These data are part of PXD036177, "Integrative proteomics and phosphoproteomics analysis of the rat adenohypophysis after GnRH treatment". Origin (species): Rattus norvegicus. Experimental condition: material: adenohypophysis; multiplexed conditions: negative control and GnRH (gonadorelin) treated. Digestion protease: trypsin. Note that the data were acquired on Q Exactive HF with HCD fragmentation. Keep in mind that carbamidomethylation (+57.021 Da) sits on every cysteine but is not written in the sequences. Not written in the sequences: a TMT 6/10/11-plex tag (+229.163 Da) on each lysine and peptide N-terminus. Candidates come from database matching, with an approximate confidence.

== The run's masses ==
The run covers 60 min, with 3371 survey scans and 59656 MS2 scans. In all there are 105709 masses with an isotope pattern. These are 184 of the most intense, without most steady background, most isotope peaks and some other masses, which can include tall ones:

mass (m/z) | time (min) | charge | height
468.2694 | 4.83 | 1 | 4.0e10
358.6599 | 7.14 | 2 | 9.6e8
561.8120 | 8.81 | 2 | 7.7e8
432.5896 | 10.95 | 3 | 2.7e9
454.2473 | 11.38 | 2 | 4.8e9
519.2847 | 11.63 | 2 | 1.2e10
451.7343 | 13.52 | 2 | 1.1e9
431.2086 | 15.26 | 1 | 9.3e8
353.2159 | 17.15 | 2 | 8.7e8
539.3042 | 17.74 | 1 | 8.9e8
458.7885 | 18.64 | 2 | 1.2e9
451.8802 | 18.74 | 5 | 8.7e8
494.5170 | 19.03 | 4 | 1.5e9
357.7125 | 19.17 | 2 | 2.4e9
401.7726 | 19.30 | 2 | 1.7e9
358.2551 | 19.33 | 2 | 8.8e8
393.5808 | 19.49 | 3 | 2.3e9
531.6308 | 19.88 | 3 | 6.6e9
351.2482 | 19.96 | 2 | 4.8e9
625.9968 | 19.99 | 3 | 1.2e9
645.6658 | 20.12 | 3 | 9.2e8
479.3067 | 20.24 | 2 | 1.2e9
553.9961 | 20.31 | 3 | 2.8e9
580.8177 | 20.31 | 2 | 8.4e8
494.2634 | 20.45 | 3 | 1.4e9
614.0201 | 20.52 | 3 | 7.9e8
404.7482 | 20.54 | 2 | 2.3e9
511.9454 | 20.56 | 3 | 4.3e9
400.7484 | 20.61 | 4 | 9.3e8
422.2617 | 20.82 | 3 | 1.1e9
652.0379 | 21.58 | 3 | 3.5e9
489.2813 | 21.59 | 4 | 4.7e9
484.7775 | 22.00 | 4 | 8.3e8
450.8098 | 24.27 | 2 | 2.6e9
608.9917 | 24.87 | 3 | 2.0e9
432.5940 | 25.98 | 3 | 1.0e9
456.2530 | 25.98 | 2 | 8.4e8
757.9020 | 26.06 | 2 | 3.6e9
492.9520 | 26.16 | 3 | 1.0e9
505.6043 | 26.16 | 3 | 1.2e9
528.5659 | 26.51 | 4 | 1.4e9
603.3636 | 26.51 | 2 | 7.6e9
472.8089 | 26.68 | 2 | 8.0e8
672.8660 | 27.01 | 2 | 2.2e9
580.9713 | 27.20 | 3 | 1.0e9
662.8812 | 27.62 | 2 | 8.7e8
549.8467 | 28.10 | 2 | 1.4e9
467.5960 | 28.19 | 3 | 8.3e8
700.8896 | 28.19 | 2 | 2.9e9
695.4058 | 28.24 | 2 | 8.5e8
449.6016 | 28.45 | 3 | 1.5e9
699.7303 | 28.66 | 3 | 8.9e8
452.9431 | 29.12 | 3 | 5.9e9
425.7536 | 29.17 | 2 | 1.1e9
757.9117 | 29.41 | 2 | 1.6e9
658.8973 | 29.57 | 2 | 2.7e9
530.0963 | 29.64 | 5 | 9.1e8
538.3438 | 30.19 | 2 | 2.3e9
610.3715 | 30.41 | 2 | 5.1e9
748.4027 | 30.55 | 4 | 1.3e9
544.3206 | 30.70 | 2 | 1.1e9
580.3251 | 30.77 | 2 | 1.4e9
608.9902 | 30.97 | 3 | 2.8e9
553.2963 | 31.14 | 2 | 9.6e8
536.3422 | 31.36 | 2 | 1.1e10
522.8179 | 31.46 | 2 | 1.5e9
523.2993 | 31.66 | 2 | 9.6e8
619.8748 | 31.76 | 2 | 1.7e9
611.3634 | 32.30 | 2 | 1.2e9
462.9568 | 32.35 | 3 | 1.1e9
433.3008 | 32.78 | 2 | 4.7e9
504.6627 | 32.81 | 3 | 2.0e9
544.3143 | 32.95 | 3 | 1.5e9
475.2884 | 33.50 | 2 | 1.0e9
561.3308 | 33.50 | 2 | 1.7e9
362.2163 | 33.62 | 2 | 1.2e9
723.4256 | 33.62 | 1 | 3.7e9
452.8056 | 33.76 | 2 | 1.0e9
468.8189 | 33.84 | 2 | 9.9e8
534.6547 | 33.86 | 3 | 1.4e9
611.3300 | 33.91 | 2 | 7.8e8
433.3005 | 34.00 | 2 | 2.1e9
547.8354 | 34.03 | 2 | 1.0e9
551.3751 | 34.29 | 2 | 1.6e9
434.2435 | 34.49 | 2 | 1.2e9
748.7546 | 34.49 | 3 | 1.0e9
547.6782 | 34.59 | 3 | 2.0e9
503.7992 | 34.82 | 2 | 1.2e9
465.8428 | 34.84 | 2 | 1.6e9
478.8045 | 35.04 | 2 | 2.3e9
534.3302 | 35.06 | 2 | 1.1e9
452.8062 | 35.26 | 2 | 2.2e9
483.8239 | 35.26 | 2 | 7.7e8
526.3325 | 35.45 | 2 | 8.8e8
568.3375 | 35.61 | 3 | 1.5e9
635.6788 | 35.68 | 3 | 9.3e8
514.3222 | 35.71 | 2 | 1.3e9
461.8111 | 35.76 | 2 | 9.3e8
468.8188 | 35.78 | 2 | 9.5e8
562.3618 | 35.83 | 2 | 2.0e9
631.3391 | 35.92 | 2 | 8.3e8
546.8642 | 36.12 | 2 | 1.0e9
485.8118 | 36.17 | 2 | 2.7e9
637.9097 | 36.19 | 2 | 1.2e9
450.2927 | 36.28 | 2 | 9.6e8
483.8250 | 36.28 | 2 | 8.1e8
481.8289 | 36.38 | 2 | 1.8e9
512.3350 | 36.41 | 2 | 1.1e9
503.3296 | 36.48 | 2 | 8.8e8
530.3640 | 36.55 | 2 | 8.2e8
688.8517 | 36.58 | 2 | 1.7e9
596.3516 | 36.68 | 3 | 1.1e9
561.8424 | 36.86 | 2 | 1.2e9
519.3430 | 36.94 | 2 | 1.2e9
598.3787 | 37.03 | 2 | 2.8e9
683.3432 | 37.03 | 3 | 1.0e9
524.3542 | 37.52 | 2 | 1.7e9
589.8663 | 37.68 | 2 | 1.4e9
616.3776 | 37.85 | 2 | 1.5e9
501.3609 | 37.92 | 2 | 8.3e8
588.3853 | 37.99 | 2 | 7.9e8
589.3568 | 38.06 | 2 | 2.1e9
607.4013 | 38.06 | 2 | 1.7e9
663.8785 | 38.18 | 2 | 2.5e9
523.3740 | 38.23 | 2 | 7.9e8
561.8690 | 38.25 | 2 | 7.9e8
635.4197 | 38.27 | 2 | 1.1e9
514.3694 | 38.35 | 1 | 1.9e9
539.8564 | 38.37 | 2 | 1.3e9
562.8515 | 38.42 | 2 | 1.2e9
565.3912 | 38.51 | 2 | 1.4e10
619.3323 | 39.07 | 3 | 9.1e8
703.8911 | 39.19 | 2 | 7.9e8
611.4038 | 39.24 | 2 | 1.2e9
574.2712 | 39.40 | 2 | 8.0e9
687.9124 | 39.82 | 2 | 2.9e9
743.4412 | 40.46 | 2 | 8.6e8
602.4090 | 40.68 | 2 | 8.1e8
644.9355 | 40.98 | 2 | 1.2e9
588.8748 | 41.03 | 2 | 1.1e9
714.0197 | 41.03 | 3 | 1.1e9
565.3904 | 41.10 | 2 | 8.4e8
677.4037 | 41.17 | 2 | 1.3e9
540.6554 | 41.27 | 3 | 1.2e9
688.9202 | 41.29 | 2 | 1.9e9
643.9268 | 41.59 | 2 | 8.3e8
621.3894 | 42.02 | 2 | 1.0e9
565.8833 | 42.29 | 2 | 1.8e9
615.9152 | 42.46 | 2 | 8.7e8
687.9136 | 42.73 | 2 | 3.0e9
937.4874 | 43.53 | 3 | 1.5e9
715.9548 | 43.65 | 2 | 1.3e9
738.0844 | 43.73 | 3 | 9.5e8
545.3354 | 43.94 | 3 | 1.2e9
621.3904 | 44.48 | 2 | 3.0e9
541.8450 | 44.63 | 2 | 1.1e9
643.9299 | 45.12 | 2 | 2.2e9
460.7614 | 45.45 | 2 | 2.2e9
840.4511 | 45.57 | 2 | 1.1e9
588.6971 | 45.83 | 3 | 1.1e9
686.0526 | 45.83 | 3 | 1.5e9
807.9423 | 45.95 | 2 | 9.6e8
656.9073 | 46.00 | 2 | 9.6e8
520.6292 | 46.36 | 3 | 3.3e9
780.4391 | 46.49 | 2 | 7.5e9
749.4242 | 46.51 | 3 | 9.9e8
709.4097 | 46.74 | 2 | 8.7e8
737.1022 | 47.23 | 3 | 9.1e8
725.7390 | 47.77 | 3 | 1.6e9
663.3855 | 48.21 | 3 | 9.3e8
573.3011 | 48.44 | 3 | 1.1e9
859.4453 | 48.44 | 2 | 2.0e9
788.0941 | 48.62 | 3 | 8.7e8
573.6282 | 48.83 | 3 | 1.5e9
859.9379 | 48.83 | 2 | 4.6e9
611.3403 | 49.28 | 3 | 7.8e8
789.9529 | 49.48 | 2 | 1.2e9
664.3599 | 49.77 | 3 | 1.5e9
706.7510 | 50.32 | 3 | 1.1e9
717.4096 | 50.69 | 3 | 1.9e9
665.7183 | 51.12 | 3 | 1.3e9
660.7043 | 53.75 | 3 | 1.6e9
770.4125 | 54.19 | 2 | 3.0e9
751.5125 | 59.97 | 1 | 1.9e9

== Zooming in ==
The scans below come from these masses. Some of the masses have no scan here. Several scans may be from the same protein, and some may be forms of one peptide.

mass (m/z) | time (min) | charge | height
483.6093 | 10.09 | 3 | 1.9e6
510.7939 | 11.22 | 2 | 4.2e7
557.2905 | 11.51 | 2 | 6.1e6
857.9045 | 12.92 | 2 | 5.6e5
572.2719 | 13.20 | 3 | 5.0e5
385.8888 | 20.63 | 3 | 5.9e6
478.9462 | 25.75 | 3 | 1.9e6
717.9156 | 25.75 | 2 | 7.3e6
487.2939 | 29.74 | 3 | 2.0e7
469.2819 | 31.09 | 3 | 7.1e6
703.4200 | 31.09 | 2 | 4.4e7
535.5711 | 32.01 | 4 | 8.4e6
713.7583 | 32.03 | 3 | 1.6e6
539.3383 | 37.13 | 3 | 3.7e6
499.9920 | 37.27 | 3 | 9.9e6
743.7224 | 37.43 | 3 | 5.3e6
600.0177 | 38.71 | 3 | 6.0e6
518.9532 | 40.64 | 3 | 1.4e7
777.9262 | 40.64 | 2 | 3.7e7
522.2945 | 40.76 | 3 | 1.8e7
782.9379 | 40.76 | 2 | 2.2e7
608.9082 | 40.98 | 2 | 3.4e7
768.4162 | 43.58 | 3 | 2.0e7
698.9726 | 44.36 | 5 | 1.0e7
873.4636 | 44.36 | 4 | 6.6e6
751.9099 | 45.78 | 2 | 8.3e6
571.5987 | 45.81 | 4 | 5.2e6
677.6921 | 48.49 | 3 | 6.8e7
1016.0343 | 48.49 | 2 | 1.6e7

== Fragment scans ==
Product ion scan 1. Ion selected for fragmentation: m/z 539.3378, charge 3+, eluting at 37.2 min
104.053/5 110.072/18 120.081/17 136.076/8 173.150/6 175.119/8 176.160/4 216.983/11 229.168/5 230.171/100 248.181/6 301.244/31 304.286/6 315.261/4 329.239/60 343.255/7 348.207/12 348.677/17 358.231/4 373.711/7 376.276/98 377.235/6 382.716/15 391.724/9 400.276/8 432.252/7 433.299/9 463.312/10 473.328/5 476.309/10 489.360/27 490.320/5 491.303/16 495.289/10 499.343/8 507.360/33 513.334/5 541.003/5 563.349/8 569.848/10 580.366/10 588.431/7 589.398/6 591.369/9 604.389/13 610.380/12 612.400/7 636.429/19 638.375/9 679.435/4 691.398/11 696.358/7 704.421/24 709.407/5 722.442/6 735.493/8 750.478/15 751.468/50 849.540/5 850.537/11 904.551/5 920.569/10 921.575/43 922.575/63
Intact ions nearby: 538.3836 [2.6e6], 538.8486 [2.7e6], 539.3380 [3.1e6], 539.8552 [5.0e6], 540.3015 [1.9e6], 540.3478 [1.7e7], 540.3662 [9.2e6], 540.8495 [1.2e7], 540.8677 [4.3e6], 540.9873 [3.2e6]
Identified fragments: y1 = 376.276 | y2 = 489.360 | y3 = 636.429 | y4 = 735.493 | b1 = 358.231 | b2 = 495.289 | b4 2+ = 348.207 | b5 2+ = 391.724 | b5-H2O 2+ = 382.716 | b6-H2O 2+ = 432.252 | imm H = 110.072 | imm F = 120.081 | cleaved tag = 230.171
Proposed peptides:
* QHLSSVVFIK: 99%
Source protein: Eukaryotic translation elongation factor 1 epsilon-1 (Eef1e1, A0A8I6AE61)

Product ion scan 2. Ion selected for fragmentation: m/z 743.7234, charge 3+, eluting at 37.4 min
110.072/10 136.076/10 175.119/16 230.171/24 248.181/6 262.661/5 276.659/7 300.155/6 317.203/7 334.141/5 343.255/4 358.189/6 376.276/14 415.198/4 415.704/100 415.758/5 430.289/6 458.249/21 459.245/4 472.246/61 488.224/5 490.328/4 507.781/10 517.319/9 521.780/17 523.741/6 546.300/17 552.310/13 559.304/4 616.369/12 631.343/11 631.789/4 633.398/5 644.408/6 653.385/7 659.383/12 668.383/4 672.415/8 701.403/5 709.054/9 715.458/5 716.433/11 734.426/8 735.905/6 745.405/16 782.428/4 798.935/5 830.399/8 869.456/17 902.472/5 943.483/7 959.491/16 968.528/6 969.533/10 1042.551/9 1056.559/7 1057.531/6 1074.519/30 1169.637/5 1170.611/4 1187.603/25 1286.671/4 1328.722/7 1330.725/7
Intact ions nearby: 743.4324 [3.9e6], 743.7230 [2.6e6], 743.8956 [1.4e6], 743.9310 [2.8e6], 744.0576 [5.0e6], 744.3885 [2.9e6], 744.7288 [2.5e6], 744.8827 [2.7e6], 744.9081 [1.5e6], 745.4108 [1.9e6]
Identified fragments: y1 = 175.119 | y6 = 546.300 | y7 = 659.383 | y9 = 902.472 | y10 = 959.491 | y11 = 1074.519 | y12 = 1187.603 | y13 = 1286.671 | b3 = 552.310 | b3 2+ = 276.659 | b4 2+ = 358.189 | b5 = 830.399 | b5 2+ = 415.704 | b6 = 943.483 | b6 2+ = 472.246 | b7 = 1042.551 | b7 2+ = 521.780 | internal EIG = 300.155 | imm H = 110.072 | imm Y = 136.076 | cleaved tag = 230.171
Proposed peptides:
* GQHYDLVLN[Deamidated]GNEIGGGSIR: 99%
Source protein: Aspartate--tRNA ligase, mitochondrial (Dars2, Q3KRD0)

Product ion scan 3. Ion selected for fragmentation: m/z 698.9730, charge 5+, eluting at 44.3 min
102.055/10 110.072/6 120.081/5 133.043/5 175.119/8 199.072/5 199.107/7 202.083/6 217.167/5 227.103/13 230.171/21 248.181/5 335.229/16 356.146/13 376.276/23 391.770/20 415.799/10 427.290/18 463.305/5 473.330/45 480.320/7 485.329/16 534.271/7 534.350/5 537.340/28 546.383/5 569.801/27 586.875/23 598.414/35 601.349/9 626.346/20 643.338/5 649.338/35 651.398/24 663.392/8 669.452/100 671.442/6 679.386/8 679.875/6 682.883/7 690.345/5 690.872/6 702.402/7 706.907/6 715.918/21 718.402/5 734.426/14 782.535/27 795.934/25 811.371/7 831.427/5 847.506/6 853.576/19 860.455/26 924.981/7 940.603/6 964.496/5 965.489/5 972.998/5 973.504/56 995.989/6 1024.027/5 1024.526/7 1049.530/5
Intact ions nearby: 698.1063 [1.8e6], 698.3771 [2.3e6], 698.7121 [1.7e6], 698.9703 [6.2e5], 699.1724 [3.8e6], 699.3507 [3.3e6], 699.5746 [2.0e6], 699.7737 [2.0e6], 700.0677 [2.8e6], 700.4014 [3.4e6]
Identified fragments: y1 = 376.276 | y2 = 473.330 | y3 2+ = 415.799 | y4 2+ = 480.320 | y5 2+ = 537.340 | y6 2+ = 586.875 | y7 2+ = 651.398 | y8 2+ = 715.918 | y9 2+ = 795.934 | y10 2+ = 860.455 | y11 2+ = 924.981 | y12 2+ = 973.504 | y12 3+ = 649.338 | y13 2+ = 1024.027 | b3 = 485.329 | b4 = 598.414 | b5 = 669.452 | b6 = 782.535 | b7 = 853.576 | b8 = 940.603 | y8-H2O 2+ = 706.907 | y12-H2O 2+ = 964.496 | internal TP = 199.107 | internal NS = 202.083 | internal PE = 227.103 | internal PEE = 356.146 | internal NEK = 601.349 | imm E = 102.055 | imm C(cam) = 133.043 | cleaved tag = 230.171 | y13 2+ isotope = 1024.526
Proposed peptides:
* LAALALASSENSSTPEECEEVNEKPK: 99%
Source protein: Nucleolar protein 56 (Nop56, F7FCF9)

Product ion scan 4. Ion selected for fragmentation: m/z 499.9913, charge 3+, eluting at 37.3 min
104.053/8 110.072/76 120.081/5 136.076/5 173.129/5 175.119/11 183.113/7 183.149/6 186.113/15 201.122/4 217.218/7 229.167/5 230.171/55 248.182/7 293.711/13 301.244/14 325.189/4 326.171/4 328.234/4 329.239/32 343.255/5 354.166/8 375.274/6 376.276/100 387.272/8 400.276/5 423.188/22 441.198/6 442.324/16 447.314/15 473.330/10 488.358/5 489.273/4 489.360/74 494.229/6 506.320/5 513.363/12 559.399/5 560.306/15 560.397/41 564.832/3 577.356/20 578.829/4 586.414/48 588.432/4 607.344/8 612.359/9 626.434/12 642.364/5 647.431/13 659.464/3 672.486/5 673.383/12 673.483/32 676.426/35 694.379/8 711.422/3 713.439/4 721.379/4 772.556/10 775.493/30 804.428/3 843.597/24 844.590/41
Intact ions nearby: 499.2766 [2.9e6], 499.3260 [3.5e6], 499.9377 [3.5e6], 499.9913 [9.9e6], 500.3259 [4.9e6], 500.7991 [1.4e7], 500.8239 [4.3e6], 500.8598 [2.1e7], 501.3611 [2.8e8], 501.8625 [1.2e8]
Identified fragments: y1 = 376.276 | y2 = 489.360 | y3 = 586.414 | y3 2+ = 293.711 | b2 = 506.320 | b3 = 577.356 | b4 = 676.426 | b5 = 775.493 | imm H = 110.072 | imm Y = 136.076 | cleaved tag = 230.171
Proposed peptides:
* YLAVVHPIK: 99%
Source protein: Somatostatin receptor type 2 (Sstr2, P30680)
Probably co-isolated: VCALMSCAK, charge 3, m/z 499.94; its peaks: y2 = 447.314 | b2 = 489.273 | b3 = 560.306 | y3 = 607.344 | y4 = 694.379 | b5 = 804.428

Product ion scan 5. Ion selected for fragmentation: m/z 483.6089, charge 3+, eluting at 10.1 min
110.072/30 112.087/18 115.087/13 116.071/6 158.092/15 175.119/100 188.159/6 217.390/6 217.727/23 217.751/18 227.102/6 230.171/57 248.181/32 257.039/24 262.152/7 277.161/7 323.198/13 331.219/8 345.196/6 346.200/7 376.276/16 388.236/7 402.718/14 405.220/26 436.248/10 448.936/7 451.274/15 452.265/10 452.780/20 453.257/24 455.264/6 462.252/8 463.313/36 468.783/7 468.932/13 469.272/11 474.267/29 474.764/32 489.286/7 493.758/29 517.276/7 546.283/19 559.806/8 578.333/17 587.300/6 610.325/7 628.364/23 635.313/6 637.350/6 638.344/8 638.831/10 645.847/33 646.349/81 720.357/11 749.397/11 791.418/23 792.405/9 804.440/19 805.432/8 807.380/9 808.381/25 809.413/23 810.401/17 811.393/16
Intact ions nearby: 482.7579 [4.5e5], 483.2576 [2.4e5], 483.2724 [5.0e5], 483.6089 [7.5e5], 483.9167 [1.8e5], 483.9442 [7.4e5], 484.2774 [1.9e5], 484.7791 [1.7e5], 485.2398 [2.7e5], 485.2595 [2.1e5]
Identified fragments: y1 = 376.276 | y2 = 463.313 | y3 = 578.333 | y5 = 804.440 | y5 2+ = 402.718 | y8 2+ = 559.806 | b1 = 331.219 | b2 = 388.236 | b3 = 489.286 | b4 2+ = 323.198 | b6 2+ = 436.248 | b7 2+ = 493.758 | b4-NH3 = 628.364 | imm R-NH3 = 112.087 | cleaved tag = 230.171
Proposed peptides:
* TGTRPEDSK: 99%
Source protein: Nucleoporin p58/p45 (Nup58, P70581)

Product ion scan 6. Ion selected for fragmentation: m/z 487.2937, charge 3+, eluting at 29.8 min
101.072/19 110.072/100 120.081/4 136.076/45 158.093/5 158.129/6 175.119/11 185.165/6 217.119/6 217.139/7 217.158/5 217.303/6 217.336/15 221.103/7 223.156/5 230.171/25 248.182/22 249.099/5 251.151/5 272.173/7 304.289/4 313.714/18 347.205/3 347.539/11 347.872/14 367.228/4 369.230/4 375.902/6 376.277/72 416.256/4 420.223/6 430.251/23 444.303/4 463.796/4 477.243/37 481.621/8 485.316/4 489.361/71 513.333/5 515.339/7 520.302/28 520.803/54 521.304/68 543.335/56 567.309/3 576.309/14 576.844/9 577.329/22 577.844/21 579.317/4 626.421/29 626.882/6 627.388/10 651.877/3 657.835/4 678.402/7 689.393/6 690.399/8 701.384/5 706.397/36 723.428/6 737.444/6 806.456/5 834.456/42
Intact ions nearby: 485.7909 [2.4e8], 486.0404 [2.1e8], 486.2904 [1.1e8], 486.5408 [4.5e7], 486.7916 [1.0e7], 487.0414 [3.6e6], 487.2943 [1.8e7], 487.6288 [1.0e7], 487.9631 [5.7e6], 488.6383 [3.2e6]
Identified fragments: y1 = 376.277 | y2 = 489.361 | y3 = 626.421 | y3 2+ = 313.714 | b2 = 430.251 | b3 = 543.335 | b4 = 706.397 | b5 = 834.456 | y4-NH3 2+ = 369.230 | a3 = 515.339 | a4 = 678.402 | precursor-NH3 3+ = 481.621 | internal HL-CO = 223.156 | internal HL = 251.151 | imm Q = 101.072 | imm H = 110.072 | imm Y = 136.076 | cleaved tag = 230.171
Proposed peptides:
* AELYQHLK: 99%
Source protein: Integrator complex subunit 13 (Ints13, A0A8I5ZWB2)

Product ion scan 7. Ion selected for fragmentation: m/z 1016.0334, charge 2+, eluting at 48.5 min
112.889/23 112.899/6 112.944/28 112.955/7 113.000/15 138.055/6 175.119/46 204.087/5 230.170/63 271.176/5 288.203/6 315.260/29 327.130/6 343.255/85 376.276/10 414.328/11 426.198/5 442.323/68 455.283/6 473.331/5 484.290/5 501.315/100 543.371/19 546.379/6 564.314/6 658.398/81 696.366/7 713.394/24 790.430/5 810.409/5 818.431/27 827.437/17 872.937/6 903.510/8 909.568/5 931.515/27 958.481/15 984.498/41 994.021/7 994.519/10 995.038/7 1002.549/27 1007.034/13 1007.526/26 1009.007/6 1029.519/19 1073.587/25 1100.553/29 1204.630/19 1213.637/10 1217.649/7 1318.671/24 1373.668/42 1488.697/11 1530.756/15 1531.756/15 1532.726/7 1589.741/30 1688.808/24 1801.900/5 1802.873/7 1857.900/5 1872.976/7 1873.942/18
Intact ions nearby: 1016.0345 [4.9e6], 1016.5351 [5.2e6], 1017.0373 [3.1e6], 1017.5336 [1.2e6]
Identified fragments: y1 = 175.119 | y2 = 288.203 | y4 = 501.315 | y6 = 713.394 | y7 = 827.437 | y8 = 958.481 | y9 = 1029.519 | y10 = 1100.553 | y11 = 1213.637 | y12 = 1373.668 | y13 = 1488.697 | y14 = 1589.741 | y15 = 1688.808 | b1 = 343.255 | b2 = 442.323 | b3 = 543.371 | b4 = 658.398 | b5 = 818.431 | b6 = 931.515 | b7 = 1002.549 | b8 = 1073.587 | b9 = 1204.630 | b10 = 1318.671 | b12 = 1530.756 | y2-NH3 = 271.176 | y4-NH3 = 484.290 | y6-NH3 = 696.366 | y7-NH3 = 810.409 | a1 = 315.260 | a2 = 414.328 | a5 = 790.430 | precursor-H2O 2+ = 1007.034 | precursor-NH3 2+ = 1007.526 | internal NPD = 327.130 | internal PDNV = 426.198 | cleaved tag = 230.170 | b12 isotope = 1531.756
Proposed peptides:
* LVTDCIAAMNPDNVLR: 99%
Source protein: 3'(2'),5'-bisphosphate nucleotidase 1 (Bpnt1, Q9Z1N4)

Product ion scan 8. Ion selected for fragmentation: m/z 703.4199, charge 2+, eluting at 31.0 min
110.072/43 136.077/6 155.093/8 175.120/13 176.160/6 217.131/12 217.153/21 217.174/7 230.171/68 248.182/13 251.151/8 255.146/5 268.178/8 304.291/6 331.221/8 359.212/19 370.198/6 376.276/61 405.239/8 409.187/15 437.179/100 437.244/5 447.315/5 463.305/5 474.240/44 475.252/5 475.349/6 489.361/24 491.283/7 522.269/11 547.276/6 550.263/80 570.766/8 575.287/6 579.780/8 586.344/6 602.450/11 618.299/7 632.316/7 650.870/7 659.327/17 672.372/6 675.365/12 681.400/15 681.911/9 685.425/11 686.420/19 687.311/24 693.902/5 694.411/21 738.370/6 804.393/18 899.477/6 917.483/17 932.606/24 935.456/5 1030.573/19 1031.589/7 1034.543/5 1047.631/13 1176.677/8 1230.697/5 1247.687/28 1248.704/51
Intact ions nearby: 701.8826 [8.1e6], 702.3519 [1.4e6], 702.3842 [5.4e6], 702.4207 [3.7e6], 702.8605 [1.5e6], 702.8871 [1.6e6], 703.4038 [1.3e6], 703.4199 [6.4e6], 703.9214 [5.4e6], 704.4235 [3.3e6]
Identified fragments: y1 = 376.276 | y2 = 489.361 | y3 = 602.450 | y6 = 932.606 | y7 = 1047.631 | b1 = 359.212 | b2 = 474.240 | b3 = 575.287 | b5 = 804.393 | b6 = 917.483 | b7 = 1030.573 | b6-H2O = 899.477 | a1 = 331.221 | precursor-H2O 2+ = 694.411 | cleaved tag = 230.171
Proposed peptides:
* EDTQTLLK: 99%
Source protein: Eukaryotic translation elongation factor 1 epsilon-1 (Eef1e1, A0A8I6AE61)

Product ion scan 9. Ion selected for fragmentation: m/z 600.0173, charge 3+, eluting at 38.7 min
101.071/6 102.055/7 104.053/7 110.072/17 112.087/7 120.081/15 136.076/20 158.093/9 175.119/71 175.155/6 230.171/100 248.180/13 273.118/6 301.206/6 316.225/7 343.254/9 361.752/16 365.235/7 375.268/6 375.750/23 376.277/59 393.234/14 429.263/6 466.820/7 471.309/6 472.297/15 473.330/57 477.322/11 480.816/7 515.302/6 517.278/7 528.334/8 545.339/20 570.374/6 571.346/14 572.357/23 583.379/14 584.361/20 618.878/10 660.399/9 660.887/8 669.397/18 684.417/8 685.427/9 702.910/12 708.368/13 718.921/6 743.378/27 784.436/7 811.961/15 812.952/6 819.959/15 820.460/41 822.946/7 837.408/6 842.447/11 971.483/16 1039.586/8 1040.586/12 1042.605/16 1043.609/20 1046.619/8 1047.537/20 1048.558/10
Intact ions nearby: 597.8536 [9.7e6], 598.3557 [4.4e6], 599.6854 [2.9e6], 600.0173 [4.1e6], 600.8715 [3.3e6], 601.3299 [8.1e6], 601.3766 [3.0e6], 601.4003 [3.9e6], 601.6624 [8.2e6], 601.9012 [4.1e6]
Identified fragments: -
Proposed peptides: none found

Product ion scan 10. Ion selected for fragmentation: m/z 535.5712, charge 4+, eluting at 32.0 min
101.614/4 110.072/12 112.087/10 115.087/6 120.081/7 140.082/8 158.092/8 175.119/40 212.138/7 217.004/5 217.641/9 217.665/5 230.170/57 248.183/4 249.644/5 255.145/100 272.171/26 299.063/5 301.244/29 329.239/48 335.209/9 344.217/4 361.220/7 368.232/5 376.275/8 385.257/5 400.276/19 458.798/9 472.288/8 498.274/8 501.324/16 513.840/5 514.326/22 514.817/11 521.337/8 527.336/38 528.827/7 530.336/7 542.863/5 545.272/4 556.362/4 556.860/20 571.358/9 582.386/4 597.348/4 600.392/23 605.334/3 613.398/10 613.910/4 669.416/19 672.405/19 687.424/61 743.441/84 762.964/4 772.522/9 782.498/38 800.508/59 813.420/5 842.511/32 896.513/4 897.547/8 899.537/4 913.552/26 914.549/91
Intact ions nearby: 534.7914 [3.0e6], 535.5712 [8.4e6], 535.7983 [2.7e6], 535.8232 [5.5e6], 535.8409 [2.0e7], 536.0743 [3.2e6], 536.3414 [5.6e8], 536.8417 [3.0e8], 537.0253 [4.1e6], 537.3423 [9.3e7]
Identified fragments: y1 = 175.119 | y3 = 361.220 | y4 = 498.274 | y4 2+ = 249.644 | y5 = 597.348 | y7 = 813.420 | b4 2+ = 458.798 | b6 2+ = 556.860 | b7 2+ = 613.398 | y1-NH3 = 158.092 | b10-H2O 2+ = 762.964 | imm H = 110.072 | imm R-NH3 = 112.087 | cleaved tag = 230.170
Proposed peptides:
* KELSPVLTSEVHSVR: 90%
Source protein: Integrator complex subunit 13 (Ints13, A0A8I5ZWB2)
Probably co-isolated: VATVSLPR, charge 2, m/z 536.34; its peaks: y2 = 272.171 | y3 = 385.257 | b2 = 400.276 | y4 = 472.288 | b3 = 501.324 | y5 = 571.358 | b4 = 600.392 | y6 = 672.405 | b5 = 687.424 | y7 = 743.441 | b6 = 800.508

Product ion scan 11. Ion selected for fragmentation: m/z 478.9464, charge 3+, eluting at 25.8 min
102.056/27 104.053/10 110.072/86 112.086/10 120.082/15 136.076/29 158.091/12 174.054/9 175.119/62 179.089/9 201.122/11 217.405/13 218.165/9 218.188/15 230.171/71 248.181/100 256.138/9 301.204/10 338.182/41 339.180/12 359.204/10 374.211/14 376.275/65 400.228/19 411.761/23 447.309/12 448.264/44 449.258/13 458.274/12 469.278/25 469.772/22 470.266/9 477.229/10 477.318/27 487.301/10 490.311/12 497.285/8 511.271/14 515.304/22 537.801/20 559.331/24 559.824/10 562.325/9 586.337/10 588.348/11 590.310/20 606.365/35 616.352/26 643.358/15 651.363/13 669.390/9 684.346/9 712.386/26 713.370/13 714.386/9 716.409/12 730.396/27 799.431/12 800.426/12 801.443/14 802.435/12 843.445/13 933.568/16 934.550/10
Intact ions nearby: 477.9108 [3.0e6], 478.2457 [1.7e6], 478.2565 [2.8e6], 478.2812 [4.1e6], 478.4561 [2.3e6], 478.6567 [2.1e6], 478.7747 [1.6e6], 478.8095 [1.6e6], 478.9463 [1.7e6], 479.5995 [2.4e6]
Identified fragments: y1 = 376.275 | y2 = 477.318 | y3 = 606.365 | b3 = 515.304 | b4 = 643.358 | b5 = 730.396 | y3-H2O = 588.348 | b3-H2O = 497.285 | b5-H2O = 712.386 | b5-NH3 = 713.370 | a3 = 487.301 | imm E = 102.056 | cleaved tag = 230.171
Proposed peptides:
* LGDQSVETK: 99%
Source protein: m-AAA protease-interacting protein 1, mitochondrial (Maip1, Q6AY04)

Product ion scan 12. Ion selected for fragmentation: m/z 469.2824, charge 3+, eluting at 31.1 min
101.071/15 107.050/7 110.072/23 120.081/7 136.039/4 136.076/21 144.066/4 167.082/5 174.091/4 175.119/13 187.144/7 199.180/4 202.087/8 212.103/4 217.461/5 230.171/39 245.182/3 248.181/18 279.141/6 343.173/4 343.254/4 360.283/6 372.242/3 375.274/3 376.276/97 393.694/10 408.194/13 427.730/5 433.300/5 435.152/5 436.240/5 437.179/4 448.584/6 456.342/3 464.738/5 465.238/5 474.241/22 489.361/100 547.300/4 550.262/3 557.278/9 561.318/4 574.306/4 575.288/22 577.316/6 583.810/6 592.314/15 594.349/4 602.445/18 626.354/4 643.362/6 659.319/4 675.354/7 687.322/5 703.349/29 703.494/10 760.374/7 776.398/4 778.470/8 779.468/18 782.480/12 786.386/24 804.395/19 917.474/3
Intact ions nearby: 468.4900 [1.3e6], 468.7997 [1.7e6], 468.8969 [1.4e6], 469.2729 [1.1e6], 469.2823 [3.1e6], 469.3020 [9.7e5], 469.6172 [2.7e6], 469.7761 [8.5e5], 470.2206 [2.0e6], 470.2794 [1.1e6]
Same neutral mass as scan 8, in a different charge state and at about the same time. Shared peaks include that scan's b2, b3, b5, b6, y1, y2 and y3.
Identified fragments: y1 = 376.276 | y2 = 489.361 | y2 2+ = 245.182 | y3 = 602.445 | y4 = 703.494 | b2 = 474.241 | b3 = 575.288 | b4 = 703.349 | b5 = 804.395 | b6 = 917.474 | b3-H2O = 557.278 | b5-H2O = 786.386 | a4 = 675.354 | a5 = 776.398 | imm Q = 101.071 | cleaved tag = 230.171
Proposed peptides:
* EDTQTLLK: 99%
Source protein: Eukaryotic translation elongation factor 1 epsilon-1 (Eef1e1, A0A8I6AE61)

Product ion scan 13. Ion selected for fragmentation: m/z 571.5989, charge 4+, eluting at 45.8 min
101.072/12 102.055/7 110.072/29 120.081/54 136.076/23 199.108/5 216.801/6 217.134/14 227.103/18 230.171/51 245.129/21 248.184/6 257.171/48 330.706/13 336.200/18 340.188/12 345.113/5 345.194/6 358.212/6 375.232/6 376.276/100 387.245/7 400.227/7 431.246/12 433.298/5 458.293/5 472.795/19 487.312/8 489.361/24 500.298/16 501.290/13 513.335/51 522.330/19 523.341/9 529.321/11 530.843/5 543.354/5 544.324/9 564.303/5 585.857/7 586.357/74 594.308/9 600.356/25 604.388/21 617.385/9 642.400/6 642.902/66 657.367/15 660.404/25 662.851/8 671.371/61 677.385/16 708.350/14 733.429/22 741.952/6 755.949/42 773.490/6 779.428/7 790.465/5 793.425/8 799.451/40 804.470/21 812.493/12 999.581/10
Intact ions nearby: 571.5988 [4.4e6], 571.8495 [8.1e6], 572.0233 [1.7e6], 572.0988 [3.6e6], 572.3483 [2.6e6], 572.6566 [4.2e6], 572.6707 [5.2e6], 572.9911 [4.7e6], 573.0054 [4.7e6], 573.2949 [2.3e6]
Identified fragments: y1 = 376.276 | y2 = 513.335 | y2 2+ = 257.171 | y3 = 660.404 | y3 2+ = 330.706 | y4 = 773.490 | y4 2+ = 387.245 | y6 = 999.581 | y6 2+ = 500.298 | y12 3+ = 642.400 | b4 2+ = 472.795 | b5 2+ = 522.330 | b6 2+ = 586.357 | b7 2+ = 642.902 | b9 2+ = 755.949 | b10 2+ = 812.493 | internal PE-CO = 199.108 | internal PE = 227.103 | internal LPE = 340.188 | imm Q = 101.072 | imm E = 102.055 | imm H = 110.072 | imm F = 120.081 | cleaved tag = 230.171
Proposed peptides:
* EKVEVQLPELFHK: 99%
Source protein: Voltage-gated potassium channel subunit beta-2 (Kcnab2, P62483)

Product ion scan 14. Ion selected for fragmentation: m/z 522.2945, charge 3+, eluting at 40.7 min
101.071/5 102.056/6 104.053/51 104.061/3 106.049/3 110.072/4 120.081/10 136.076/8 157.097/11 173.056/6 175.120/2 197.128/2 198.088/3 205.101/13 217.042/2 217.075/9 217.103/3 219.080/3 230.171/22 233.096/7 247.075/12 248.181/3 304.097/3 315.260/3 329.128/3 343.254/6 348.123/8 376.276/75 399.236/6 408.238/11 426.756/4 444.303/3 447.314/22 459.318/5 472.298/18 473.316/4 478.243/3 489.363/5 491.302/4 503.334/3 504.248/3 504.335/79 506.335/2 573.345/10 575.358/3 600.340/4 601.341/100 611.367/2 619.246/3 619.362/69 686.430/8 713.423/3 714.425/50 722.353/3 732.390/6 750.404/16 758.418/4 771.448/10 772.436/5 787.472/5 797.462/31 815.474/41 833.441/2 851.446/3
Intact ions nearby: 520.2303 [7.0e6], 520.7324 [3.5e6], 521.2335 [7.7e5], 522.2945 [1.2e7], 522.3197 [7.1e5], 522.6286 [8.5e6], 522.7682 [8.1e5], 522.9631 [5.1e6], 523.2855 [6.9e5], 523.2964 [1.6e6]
Identified fragments: y1 = 376.276 | y2 = 447.314 | y3 = 504.335 | y4 = 619.362 | y5 = 750.404 | y6 = 851.446 | b1 = 343.254 | b2 = 472.298 | b3 = 601.341 | b4 = 714.425 | b5 = 815.474 | y5-H2O = 732.390 | y6-H2O = 833.441 | b5-H2O = 797.462 | a1 = 315.260 | a2 = 444.303 | a3 = 573.345 | a4 = 686.430 | a5 = 787.472 | internal DG = 173.056 | internal TM-CO = 205.101 | internal MD-CO = 219.080 | internal TM = 233.096 | internal MD = 247.075 | internal MDG = 304.097 | internal TMD = 348.123 | imm E = 102.056 | imm M = 104.053 | cleaved tag = 230.171
Proposed peptides:
* LEEITMDGAK: 99%
Source protein: Nucleolar protein 56 (Nop56, F7FCF9)

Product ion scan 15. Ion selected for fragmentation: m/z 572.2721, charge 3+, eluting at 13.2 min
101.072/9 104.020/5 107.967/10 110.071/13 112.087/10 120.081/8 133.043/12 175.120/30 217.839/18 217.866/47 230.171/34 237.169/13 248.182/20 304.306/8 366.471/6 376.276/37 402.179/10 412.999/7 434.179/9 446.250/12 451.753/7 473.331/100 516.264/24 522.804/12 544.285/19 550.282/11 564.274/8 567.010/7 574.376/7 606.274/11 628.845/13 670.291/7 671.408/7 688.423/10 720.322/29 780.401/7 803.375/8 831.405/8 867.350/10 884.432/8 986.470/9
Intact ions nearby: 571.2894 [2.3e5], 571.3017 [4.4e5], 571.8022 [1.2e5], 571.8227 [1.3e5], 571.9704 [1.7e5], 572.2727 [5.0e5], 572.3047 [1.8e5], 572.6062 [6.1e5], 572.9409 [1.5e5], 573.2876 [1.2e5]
Identified fragments: y1 = 376.276 | y2 = 473.331 | y2 2+ = 237.169 | y3 = 574.376 | y4 = 688.423 | b2 = 446.250 | b3 = 606.274 | b4 = 720.322 | b5 = 867.350 | imm C(cam) = 133.043 | cleaved tag = 230.171
Proposed peptides:
* SECNM[Oxidation]CNTPK: 99%
Source protein: Zinc finger Ran-binding domain-containing protein 2 (Zranb2, O35986)

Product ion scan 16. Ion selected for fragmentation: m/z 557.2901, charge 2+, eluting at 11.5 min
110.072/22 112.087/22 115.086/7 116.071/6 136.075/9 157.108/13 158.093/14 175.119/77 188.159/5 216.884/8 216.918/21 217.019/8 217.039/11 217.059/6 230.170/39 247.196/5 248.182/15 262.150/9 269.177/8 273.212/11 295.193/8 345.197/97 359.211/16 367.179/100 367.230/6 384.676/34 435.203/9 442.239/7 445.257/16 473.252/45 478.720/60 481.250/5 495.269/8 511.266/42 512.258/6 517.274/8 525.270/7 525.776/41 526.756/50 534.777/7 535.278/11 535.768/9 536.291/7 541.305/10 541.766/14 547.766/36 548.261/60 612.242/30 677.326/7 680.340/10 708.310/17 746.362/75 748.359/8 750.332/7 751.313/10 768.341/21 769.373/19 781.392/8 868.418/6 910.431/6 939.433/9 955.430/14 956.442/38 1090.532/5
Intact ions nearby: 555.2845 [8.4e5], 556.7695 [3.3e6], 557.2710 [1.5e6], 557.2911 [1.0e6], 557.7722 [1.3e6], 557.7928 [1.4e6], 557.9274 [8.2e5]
Identified fragments: y1 = 175.119 | y7 = 769.373 | b1 = 345.197 | b3 = 517.274 | b4 = 680.340 | b5 = 781.392 | b6 = 868.418 | y1-H2O = 157.108 | y1-NH3 = 158.093 | imm R-NH3 = 112.087 | imm Y = 136.075 | cleaved tag = 230.170
Proposed peptides:
* DATYTSAR: 99%
Source protein: DNA replication licensing factor MCM7 (Mcm7, A6KSS8)

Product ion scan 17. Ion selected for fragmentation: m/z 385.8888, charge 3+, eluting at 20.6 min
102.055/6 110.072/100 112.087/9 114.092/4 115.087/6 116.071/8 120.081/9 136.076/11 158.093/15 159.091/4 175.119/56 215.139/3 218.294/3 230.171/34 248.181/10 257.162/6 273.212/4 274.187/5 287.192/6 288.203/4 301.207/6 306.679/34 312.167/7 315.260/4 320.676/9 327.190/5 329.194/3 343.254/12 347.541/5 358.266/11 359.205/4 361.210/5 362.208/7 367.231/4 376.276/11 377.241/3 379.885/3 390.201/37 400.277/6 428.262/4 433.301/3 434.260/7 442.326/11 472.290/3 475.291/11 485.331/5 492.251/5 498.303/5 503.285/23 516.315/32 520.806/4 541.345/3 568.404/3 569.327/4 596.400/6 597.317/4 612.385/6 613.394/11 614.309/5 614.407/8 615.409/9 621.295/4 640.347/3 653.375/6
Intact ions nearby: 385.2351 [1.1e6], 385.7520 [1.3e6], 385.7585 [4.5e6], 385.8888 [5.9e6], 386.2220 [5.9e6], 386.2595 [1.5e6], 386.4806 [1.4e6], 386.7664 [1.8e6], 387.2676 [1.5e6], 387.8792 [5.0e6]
Identified fragments: y1 = 175.119 | y2 = 274.187 | y4 = 516.315 | y5 = 653.375 | y5 2+ = 327.190 | b1 = 390.201 | b2 = 503.285 | b3 = 640.347 | b3 2+ = 320.676 | y1-NH3 = 158.093 | y2-NH3 = 257.162 | y4-H2O = 498.303 | a1 = 362.208 | a2 = 475.291 | precursor-H2O 3+ = 379.885 | imm E = 102.055 | imm H = 110.072 | imm R-NH3 = 112.087 | cleaved tag = 230.171
Proposed peptides:
* CLHELVR: 98%
Source protein: Chitobiosyldiphosphodolichol beta-mannosyltransferase (Alg1, D4A5S6)

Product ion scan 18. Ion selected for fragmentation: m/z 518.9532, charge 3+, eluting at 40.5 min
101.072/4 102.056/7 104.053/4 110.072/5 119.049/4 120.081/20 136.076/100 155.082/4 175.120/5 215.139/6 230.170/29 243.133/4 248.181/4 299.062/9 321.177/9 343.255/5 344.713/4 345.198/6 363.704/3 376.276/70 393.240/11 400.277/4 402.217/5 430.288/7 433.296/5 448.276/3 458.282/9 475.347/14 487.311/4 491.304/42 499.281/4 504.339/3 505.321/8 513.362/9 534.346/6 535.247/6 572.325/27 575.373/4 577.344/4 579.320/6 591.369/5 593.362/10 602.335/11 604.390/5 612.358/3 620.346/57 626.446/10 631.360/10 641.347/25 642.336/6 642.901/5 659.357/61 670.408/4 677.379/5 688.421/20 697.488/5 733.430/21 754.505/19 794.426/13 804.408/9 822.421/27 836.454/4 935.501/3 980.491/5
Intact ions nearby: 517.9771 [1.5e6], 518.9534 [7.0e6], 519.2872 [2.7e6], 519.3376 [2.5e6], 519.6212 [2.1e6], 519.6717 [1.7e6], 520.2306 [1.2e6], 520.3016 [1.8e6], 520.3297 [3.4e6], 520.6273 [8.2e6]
Identified fragments: y1 = 376.276 | y2 = 491.304 | y3 = 620.346 | y4 = 733.430 | b1 = 345.198 | b2 = 458.282 | b3 = 572.325 | b4 = 659.357 | b5 = 822.421 | b6 = 935.501 | y3-H2O = 602.335 | b4-H2O = 641.347 | b4-NH3 = 642.336 | b5-H2O = 804.408 | a2 = 430.288 | a4 = 631.360 | a5 = 794.426 | internal LE-CO = 215.139 | internal LE = 243.133 | imm E = 102.056 | imm Y = 136.076 | cleaved tag = 230.170
Proposed peptides:
* DLNSYLEDK: 99%
Source protein: Eukaryotic translation elongation factor 1 epsilon-1 (Eef1e1, A0A8I6AE61)

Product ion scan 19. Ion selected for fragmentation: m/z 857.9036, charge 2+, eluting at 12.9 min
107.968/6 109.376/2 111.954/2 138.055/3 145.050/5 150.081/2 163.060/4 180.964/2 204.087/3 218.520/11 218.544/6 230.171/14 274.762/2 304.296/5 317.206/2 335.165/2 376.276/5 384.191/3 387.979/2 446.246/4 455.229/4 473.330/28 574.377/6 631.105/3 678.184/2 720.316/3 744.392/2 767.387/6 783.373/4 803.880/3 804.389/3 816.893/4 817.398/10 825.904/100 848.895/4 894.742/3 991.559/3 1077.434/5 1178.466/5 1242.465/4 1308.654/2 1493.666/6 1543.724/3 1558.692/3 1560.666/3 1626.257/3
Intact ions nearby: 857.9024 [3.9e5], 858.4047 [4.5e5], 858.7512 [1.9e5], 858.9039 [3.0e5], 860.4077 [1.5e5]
Same neutral mass as scan 15, in a different charge state and at about the same time. Recurring here: scan 15's b2, b4, y1, y2 and y3.
Identified fragments: y1 = 376.276 | y2 = 473.330 | y3 = 574.377 | b1 = 317.206 | b2 = 446.246 | b4 = 720.316 | b7-CH4SO = 1077.434 | precursor-CH4SO 2+ = 825.904 | precursor-H2O 2+ = 848.895 | cleaved tag = 230.171
Proposed peptides:
* SECNM[Oxidation]CNTPK: 99%
Source protein: Zinc finger Ran-binding domain-containing protein 2 (Zranb2, O35986)

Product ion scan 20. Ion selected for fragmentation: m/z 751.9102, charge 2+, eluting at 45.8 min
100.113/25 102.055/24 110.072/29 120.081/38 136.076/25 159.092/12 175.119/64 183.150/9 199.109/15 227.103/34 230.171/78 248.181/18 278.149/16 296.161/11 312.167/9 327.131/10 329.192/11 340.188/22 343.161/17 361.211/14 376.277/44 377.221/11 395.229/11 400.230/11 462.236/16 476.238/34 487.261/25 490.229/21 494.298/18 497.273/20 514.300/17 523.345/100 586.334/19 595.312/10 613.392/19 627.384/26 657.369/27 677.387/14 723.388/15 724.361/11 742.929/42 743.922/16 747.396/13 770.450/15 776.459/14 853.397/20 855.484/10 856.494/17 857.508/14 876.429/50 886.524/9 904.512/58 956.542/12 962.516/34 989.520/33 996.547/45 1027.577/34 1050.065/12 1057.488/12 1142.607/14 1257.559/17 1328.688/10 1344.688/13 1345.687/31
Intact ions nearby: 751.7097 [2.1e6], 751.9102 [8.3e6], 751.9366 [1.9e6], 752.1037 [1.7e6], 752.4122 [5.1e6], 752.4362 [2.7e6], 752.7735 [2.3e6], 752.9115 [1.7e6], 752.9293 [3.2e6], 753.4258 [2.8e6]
Identified fragments: y1 = 175.119 | y4 = 514.300 | y5 = 627.384 | y8 = 956.542 | y9 = 1027.577 | y10 = 1142.607 | b1 = 361.211 | b2 = 476.238 | b5 = 747.396 | b6 = 876.429 | b7 = 989.520 | b10 = 1328.688 | y4-NH3 = 497.273 | internal EIP = 340.188 | imm E = 102.055 | cleaved tag = 230.171
Proposed peptides:
* MDASLEIPLER: 99%
Source protein: Integrator complex subunit 13 (Ints13, A0A8I5ZWB2)

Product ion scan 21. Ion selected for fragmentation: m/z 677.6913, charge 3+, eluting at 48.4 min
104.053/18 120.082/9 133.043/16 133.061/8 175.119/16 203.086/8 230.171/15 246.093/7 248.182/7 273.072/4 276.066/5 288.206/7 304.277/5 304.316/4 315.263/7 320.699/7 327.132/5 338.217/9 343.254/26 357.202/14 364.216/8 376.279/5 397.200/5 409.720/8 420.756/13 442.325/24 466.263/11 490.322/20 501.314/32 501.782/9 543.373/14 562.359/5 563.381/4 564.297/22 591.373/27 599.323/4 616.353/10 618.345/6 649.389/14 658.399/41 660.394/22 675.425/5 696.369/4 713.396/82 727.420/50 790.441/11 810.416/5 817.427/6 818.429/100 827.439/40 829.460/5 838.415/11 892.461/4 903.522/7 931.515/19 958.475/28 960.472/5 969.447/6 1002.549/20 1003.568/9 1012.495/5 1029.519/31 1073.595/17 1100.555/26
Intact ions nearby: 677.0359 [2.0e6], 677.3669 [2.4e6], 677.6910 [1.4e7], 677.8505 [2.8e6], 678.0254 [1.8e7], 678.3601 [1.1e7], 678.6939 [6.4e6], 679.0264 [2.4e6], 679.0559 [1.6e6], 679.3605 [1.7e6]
The same neutral mass as scan 7, at another charge and at about the same time. The peaks in common include that scan's y1, y2, y4, y6, y7, y8, y9 and y10.
Identified fragments: y1 = 175.119 | y2 = 288.206 | y4 = 501.314 | y6 = 713.396 | y6 2+ = 357.202 | y7 = 827.439 | y8 = 958.475 | y9 = 1029.519 | y10 = 1100.555 | b1 = 343.254 | b2 = 442.325 | b3 = 543.373 | b4 = 658.399 | b5 = 818.429 | b6 = 931.515 | b7 = 1002.549 | b8 = 1073.595 | y5-NH3 = 599.323 | y6-NH3 = 696.369 | y7-NH3 = 810.416 | y9-NH3 = 1012.495 | a1 = 315.263 | a6 = 903.522 | internal AM = 203.086 | internal MN = 246.093 | internal DC = 276.066 | internal NPD = 327.132 | imm M = 104.053 | imm C(cam) = 133.043 | cleaved tag = 230.171
Proposed peptides:
* LVTDCIAAMNPDNVLR: 99%
Source protein: 3'(2'),5'-bisphosphate nucleotidase 1 (Bpnt1, Q9Z1N4)

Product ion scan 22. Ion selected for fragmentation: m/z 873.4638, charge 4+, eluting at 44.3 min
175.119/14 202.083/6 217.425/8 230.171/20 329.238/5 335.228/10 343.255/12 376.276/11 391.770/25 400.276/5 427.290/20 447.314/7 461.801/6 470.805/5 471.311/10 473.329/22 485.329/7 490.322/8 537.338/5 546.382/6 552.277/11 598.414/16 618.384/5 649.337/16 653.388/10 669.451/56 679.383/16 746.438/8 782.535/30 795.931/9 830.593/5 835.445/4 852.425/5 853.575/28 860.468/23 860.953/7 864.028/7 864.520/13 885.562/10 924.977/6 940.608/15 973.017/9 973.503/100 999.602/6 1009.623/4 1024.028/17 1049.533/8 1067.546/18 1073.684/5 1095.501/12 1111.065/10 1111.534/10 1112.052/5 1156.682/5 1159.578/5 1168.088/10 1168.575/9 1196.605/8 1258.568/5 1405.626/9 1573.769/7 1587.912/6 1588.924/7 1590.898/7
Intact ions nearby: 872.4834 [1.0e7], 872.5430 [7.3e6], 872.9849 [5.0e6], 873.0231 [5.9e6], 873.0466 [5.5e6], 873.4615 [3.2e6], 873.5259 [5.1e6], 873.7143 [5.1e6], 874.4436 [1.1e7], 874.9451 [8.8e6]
The same neutral mass as scan 3, in a different charge state and at about the same time. Shared peaks include that scan's y1, y2, y5 2+, y9 2+, y11 2+, y12 2+, y12 3+ and y13 2+.
Identified fragments: y1 = 376.276 | y2 = 473.329 | y3 = 830.593 | y5 = 1073.684 | y5 2+ = 537.338 | y9 2+ = 795.931 | y11 2+ = 924.977 | y12 2+ = 973.503 | y12 3+ = 649.337 | y13 2+ = 1024.028 | y14 2+ = 1067.546 | y15 2+ = 1111.065 | y16 2+ = 1168.088 | b1 = 343.255 | b3 = 485.329 | b4 = 598.414 | b5 = 669.451 | b6 = 782.535 | b7 = 853.575 | b8 = 940.608 | b10 = 1156.682 | y4-H2O 2+ = 471.311 | y16-NH3 2+ = 1159.578 | b9-H2O = 1009.623 | internal NS = 202.083 | cleaved tag = 230.171
Proposed peptides:
* LAALALASSENSSTPEECEEVNEKPK: 99%
Source protein: Nucleolar protein 56 (Nop56, F7FCF9)
Probably co-isolated: IFYPETTDVYDR, charge 2, m/z 874.44; its peaks: y1 = 175.119 | b2 = 490.322 | y4 = 552.277 | b3 = 653.388 | y9 = 1095.501 | b8 = 1196.605 | y10 = 1258.568 | y11 = 1405.626 | b11 = 1573.769

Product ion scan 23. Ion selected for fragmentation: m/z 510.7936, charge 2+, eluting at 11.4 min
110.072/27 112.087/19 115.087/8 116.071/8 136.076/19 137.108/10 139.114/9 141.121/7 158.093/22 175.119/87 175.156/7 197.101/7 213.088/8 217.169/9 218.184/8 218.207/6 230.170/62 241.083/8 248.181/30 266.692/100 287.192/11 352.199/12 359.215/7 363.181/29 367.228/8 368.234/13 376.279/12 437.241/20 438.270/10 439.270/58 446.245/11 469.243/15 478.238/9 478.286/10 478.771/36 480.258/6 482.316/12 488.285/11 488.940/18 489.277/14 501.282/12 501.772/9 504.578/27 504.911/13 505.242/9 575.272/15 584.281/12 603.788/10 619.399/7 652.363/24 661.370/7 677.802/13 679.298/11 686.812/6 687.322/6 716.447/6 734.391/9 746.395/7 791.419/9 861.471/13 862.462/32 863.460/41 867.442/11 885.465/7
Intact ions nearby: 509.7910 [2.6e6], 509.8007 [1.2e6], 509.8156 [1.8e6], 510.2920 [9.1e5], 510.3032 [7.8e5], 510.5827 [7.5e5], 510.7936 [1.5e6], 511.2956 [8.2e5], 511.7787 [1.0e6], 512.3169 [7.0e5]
Identified fragments: y1 = 175.119 | y7 = 734.391 | b1 = 287.192 | b5 = 652.363 | y1-NH3 = 158.093 | y3-NH3 = 352.199 | imm R-NH3 = 112.087 | cleaved tag = 230.170
Proposed peptides:
* GPPGNPPR: 90%
Source protein: Selenoprotein K (Selenok, P59798)

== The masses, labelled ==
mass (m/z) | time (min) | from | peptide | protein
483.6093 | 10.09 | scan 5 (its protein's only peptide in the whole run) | TGTRPEDSK | Nup58 (rests on one peptide)
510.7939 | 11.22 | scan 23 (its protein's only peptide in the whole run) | GPPGNPPR | Selenok (rests on one peptide)
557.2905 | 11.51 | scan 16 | DATYTSAR | Mcm7
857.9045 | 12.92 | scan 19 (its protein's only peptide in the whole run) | SECNM[Oxidation]CNTPK | Zranb2 (rests on one peptide)
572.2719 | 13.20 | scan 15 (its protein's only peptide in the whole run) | SECNM[Oxidation]CNTPK | Zranb2 (rests on one peptide)
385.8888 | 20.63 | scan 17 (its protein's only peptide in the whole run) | CLHELVR | Alg1 (rests on one peptide)
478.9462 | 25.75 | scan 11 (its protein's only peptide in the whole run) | LGDQSVETK | Maip1 (rests on one peptide)
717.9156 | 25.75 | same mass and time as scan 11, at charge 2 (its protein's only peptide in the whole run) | LGDQSVETK | Maip1 (rests on one peptide)
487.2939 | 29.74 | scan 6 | AELYQHLK | Ints13
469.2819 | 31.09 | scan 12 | EDTQTLLK | Eef1e1
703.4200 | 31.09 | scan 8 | EDTQTLLK | Eef1e1
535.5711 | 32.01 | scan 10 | KELSPVLTSEVHSVR | Ints13
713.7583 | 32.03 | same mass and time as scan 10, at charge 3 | KELSPVLTSEVHSVR | Ints13
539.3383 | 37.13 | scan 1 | QHLSSVVFIK | Eef1e1
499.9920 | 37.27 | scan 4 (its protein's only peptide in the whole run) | YLAVVHPIK | Sstr2 (rests on one peptide)
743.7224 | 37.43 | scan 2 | GQHYDLVLN[Deamidated]GNEIGGGSIR | Dars2
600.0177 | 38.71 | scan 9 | unknown | -
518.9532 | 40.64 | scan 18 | DLNSYLEDK | Eef1e1
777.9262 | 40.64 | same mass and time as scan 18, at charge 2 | DLNSYLEDK | Eef1e1
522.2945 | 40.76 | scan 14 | LEEITMDGAK | Nop56
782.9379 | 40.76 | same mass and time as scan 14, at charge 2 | LEEITMDGAK | Nop56
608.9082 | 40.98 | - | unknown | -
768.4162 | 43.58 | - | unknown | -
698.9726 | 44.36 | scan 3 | LAALALASSENSSTPEECEEVNEKPK | Nop56
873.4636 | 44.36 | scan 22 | LAALALASSENSSTPEECEEVNEKPK | Nop56
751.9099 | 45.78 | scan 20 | MDASLEIPLER | Ints13
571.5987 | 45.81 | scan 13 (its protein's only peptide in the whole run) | EKVEVQLPELFHK | Kcnab2 (rests on one peptide)
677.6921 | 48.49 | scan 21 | LVTDCIAAMNPDNVLR | Bpnt1
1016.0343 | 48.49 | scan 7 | LVTDCIAAMNPDNVLR | Bpnt1

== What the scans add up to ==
- Scans 1, 8, 12 and 18: 3 peptides of Eukaryotic translation elongation factor 1 epsilon-1 (Eef1e1, A0A8I6AE61). These scans cover residues 89-105 and 157-166 of its 174 residues.
- Scans 3, 14 and 22: 2 peptides of Nucleolar protein 56 (Nop56, F7FCF9). These scans cover residues 231-240 and 454-479 of its 588 residues.
- Scans 6, 10 and 20: 3 peptides of Integrator complex subunit 13 (Ints13, A0A8I5ZWB2). These scans cover residues 224-238, 437-447 and 683-690 of its 732 residues.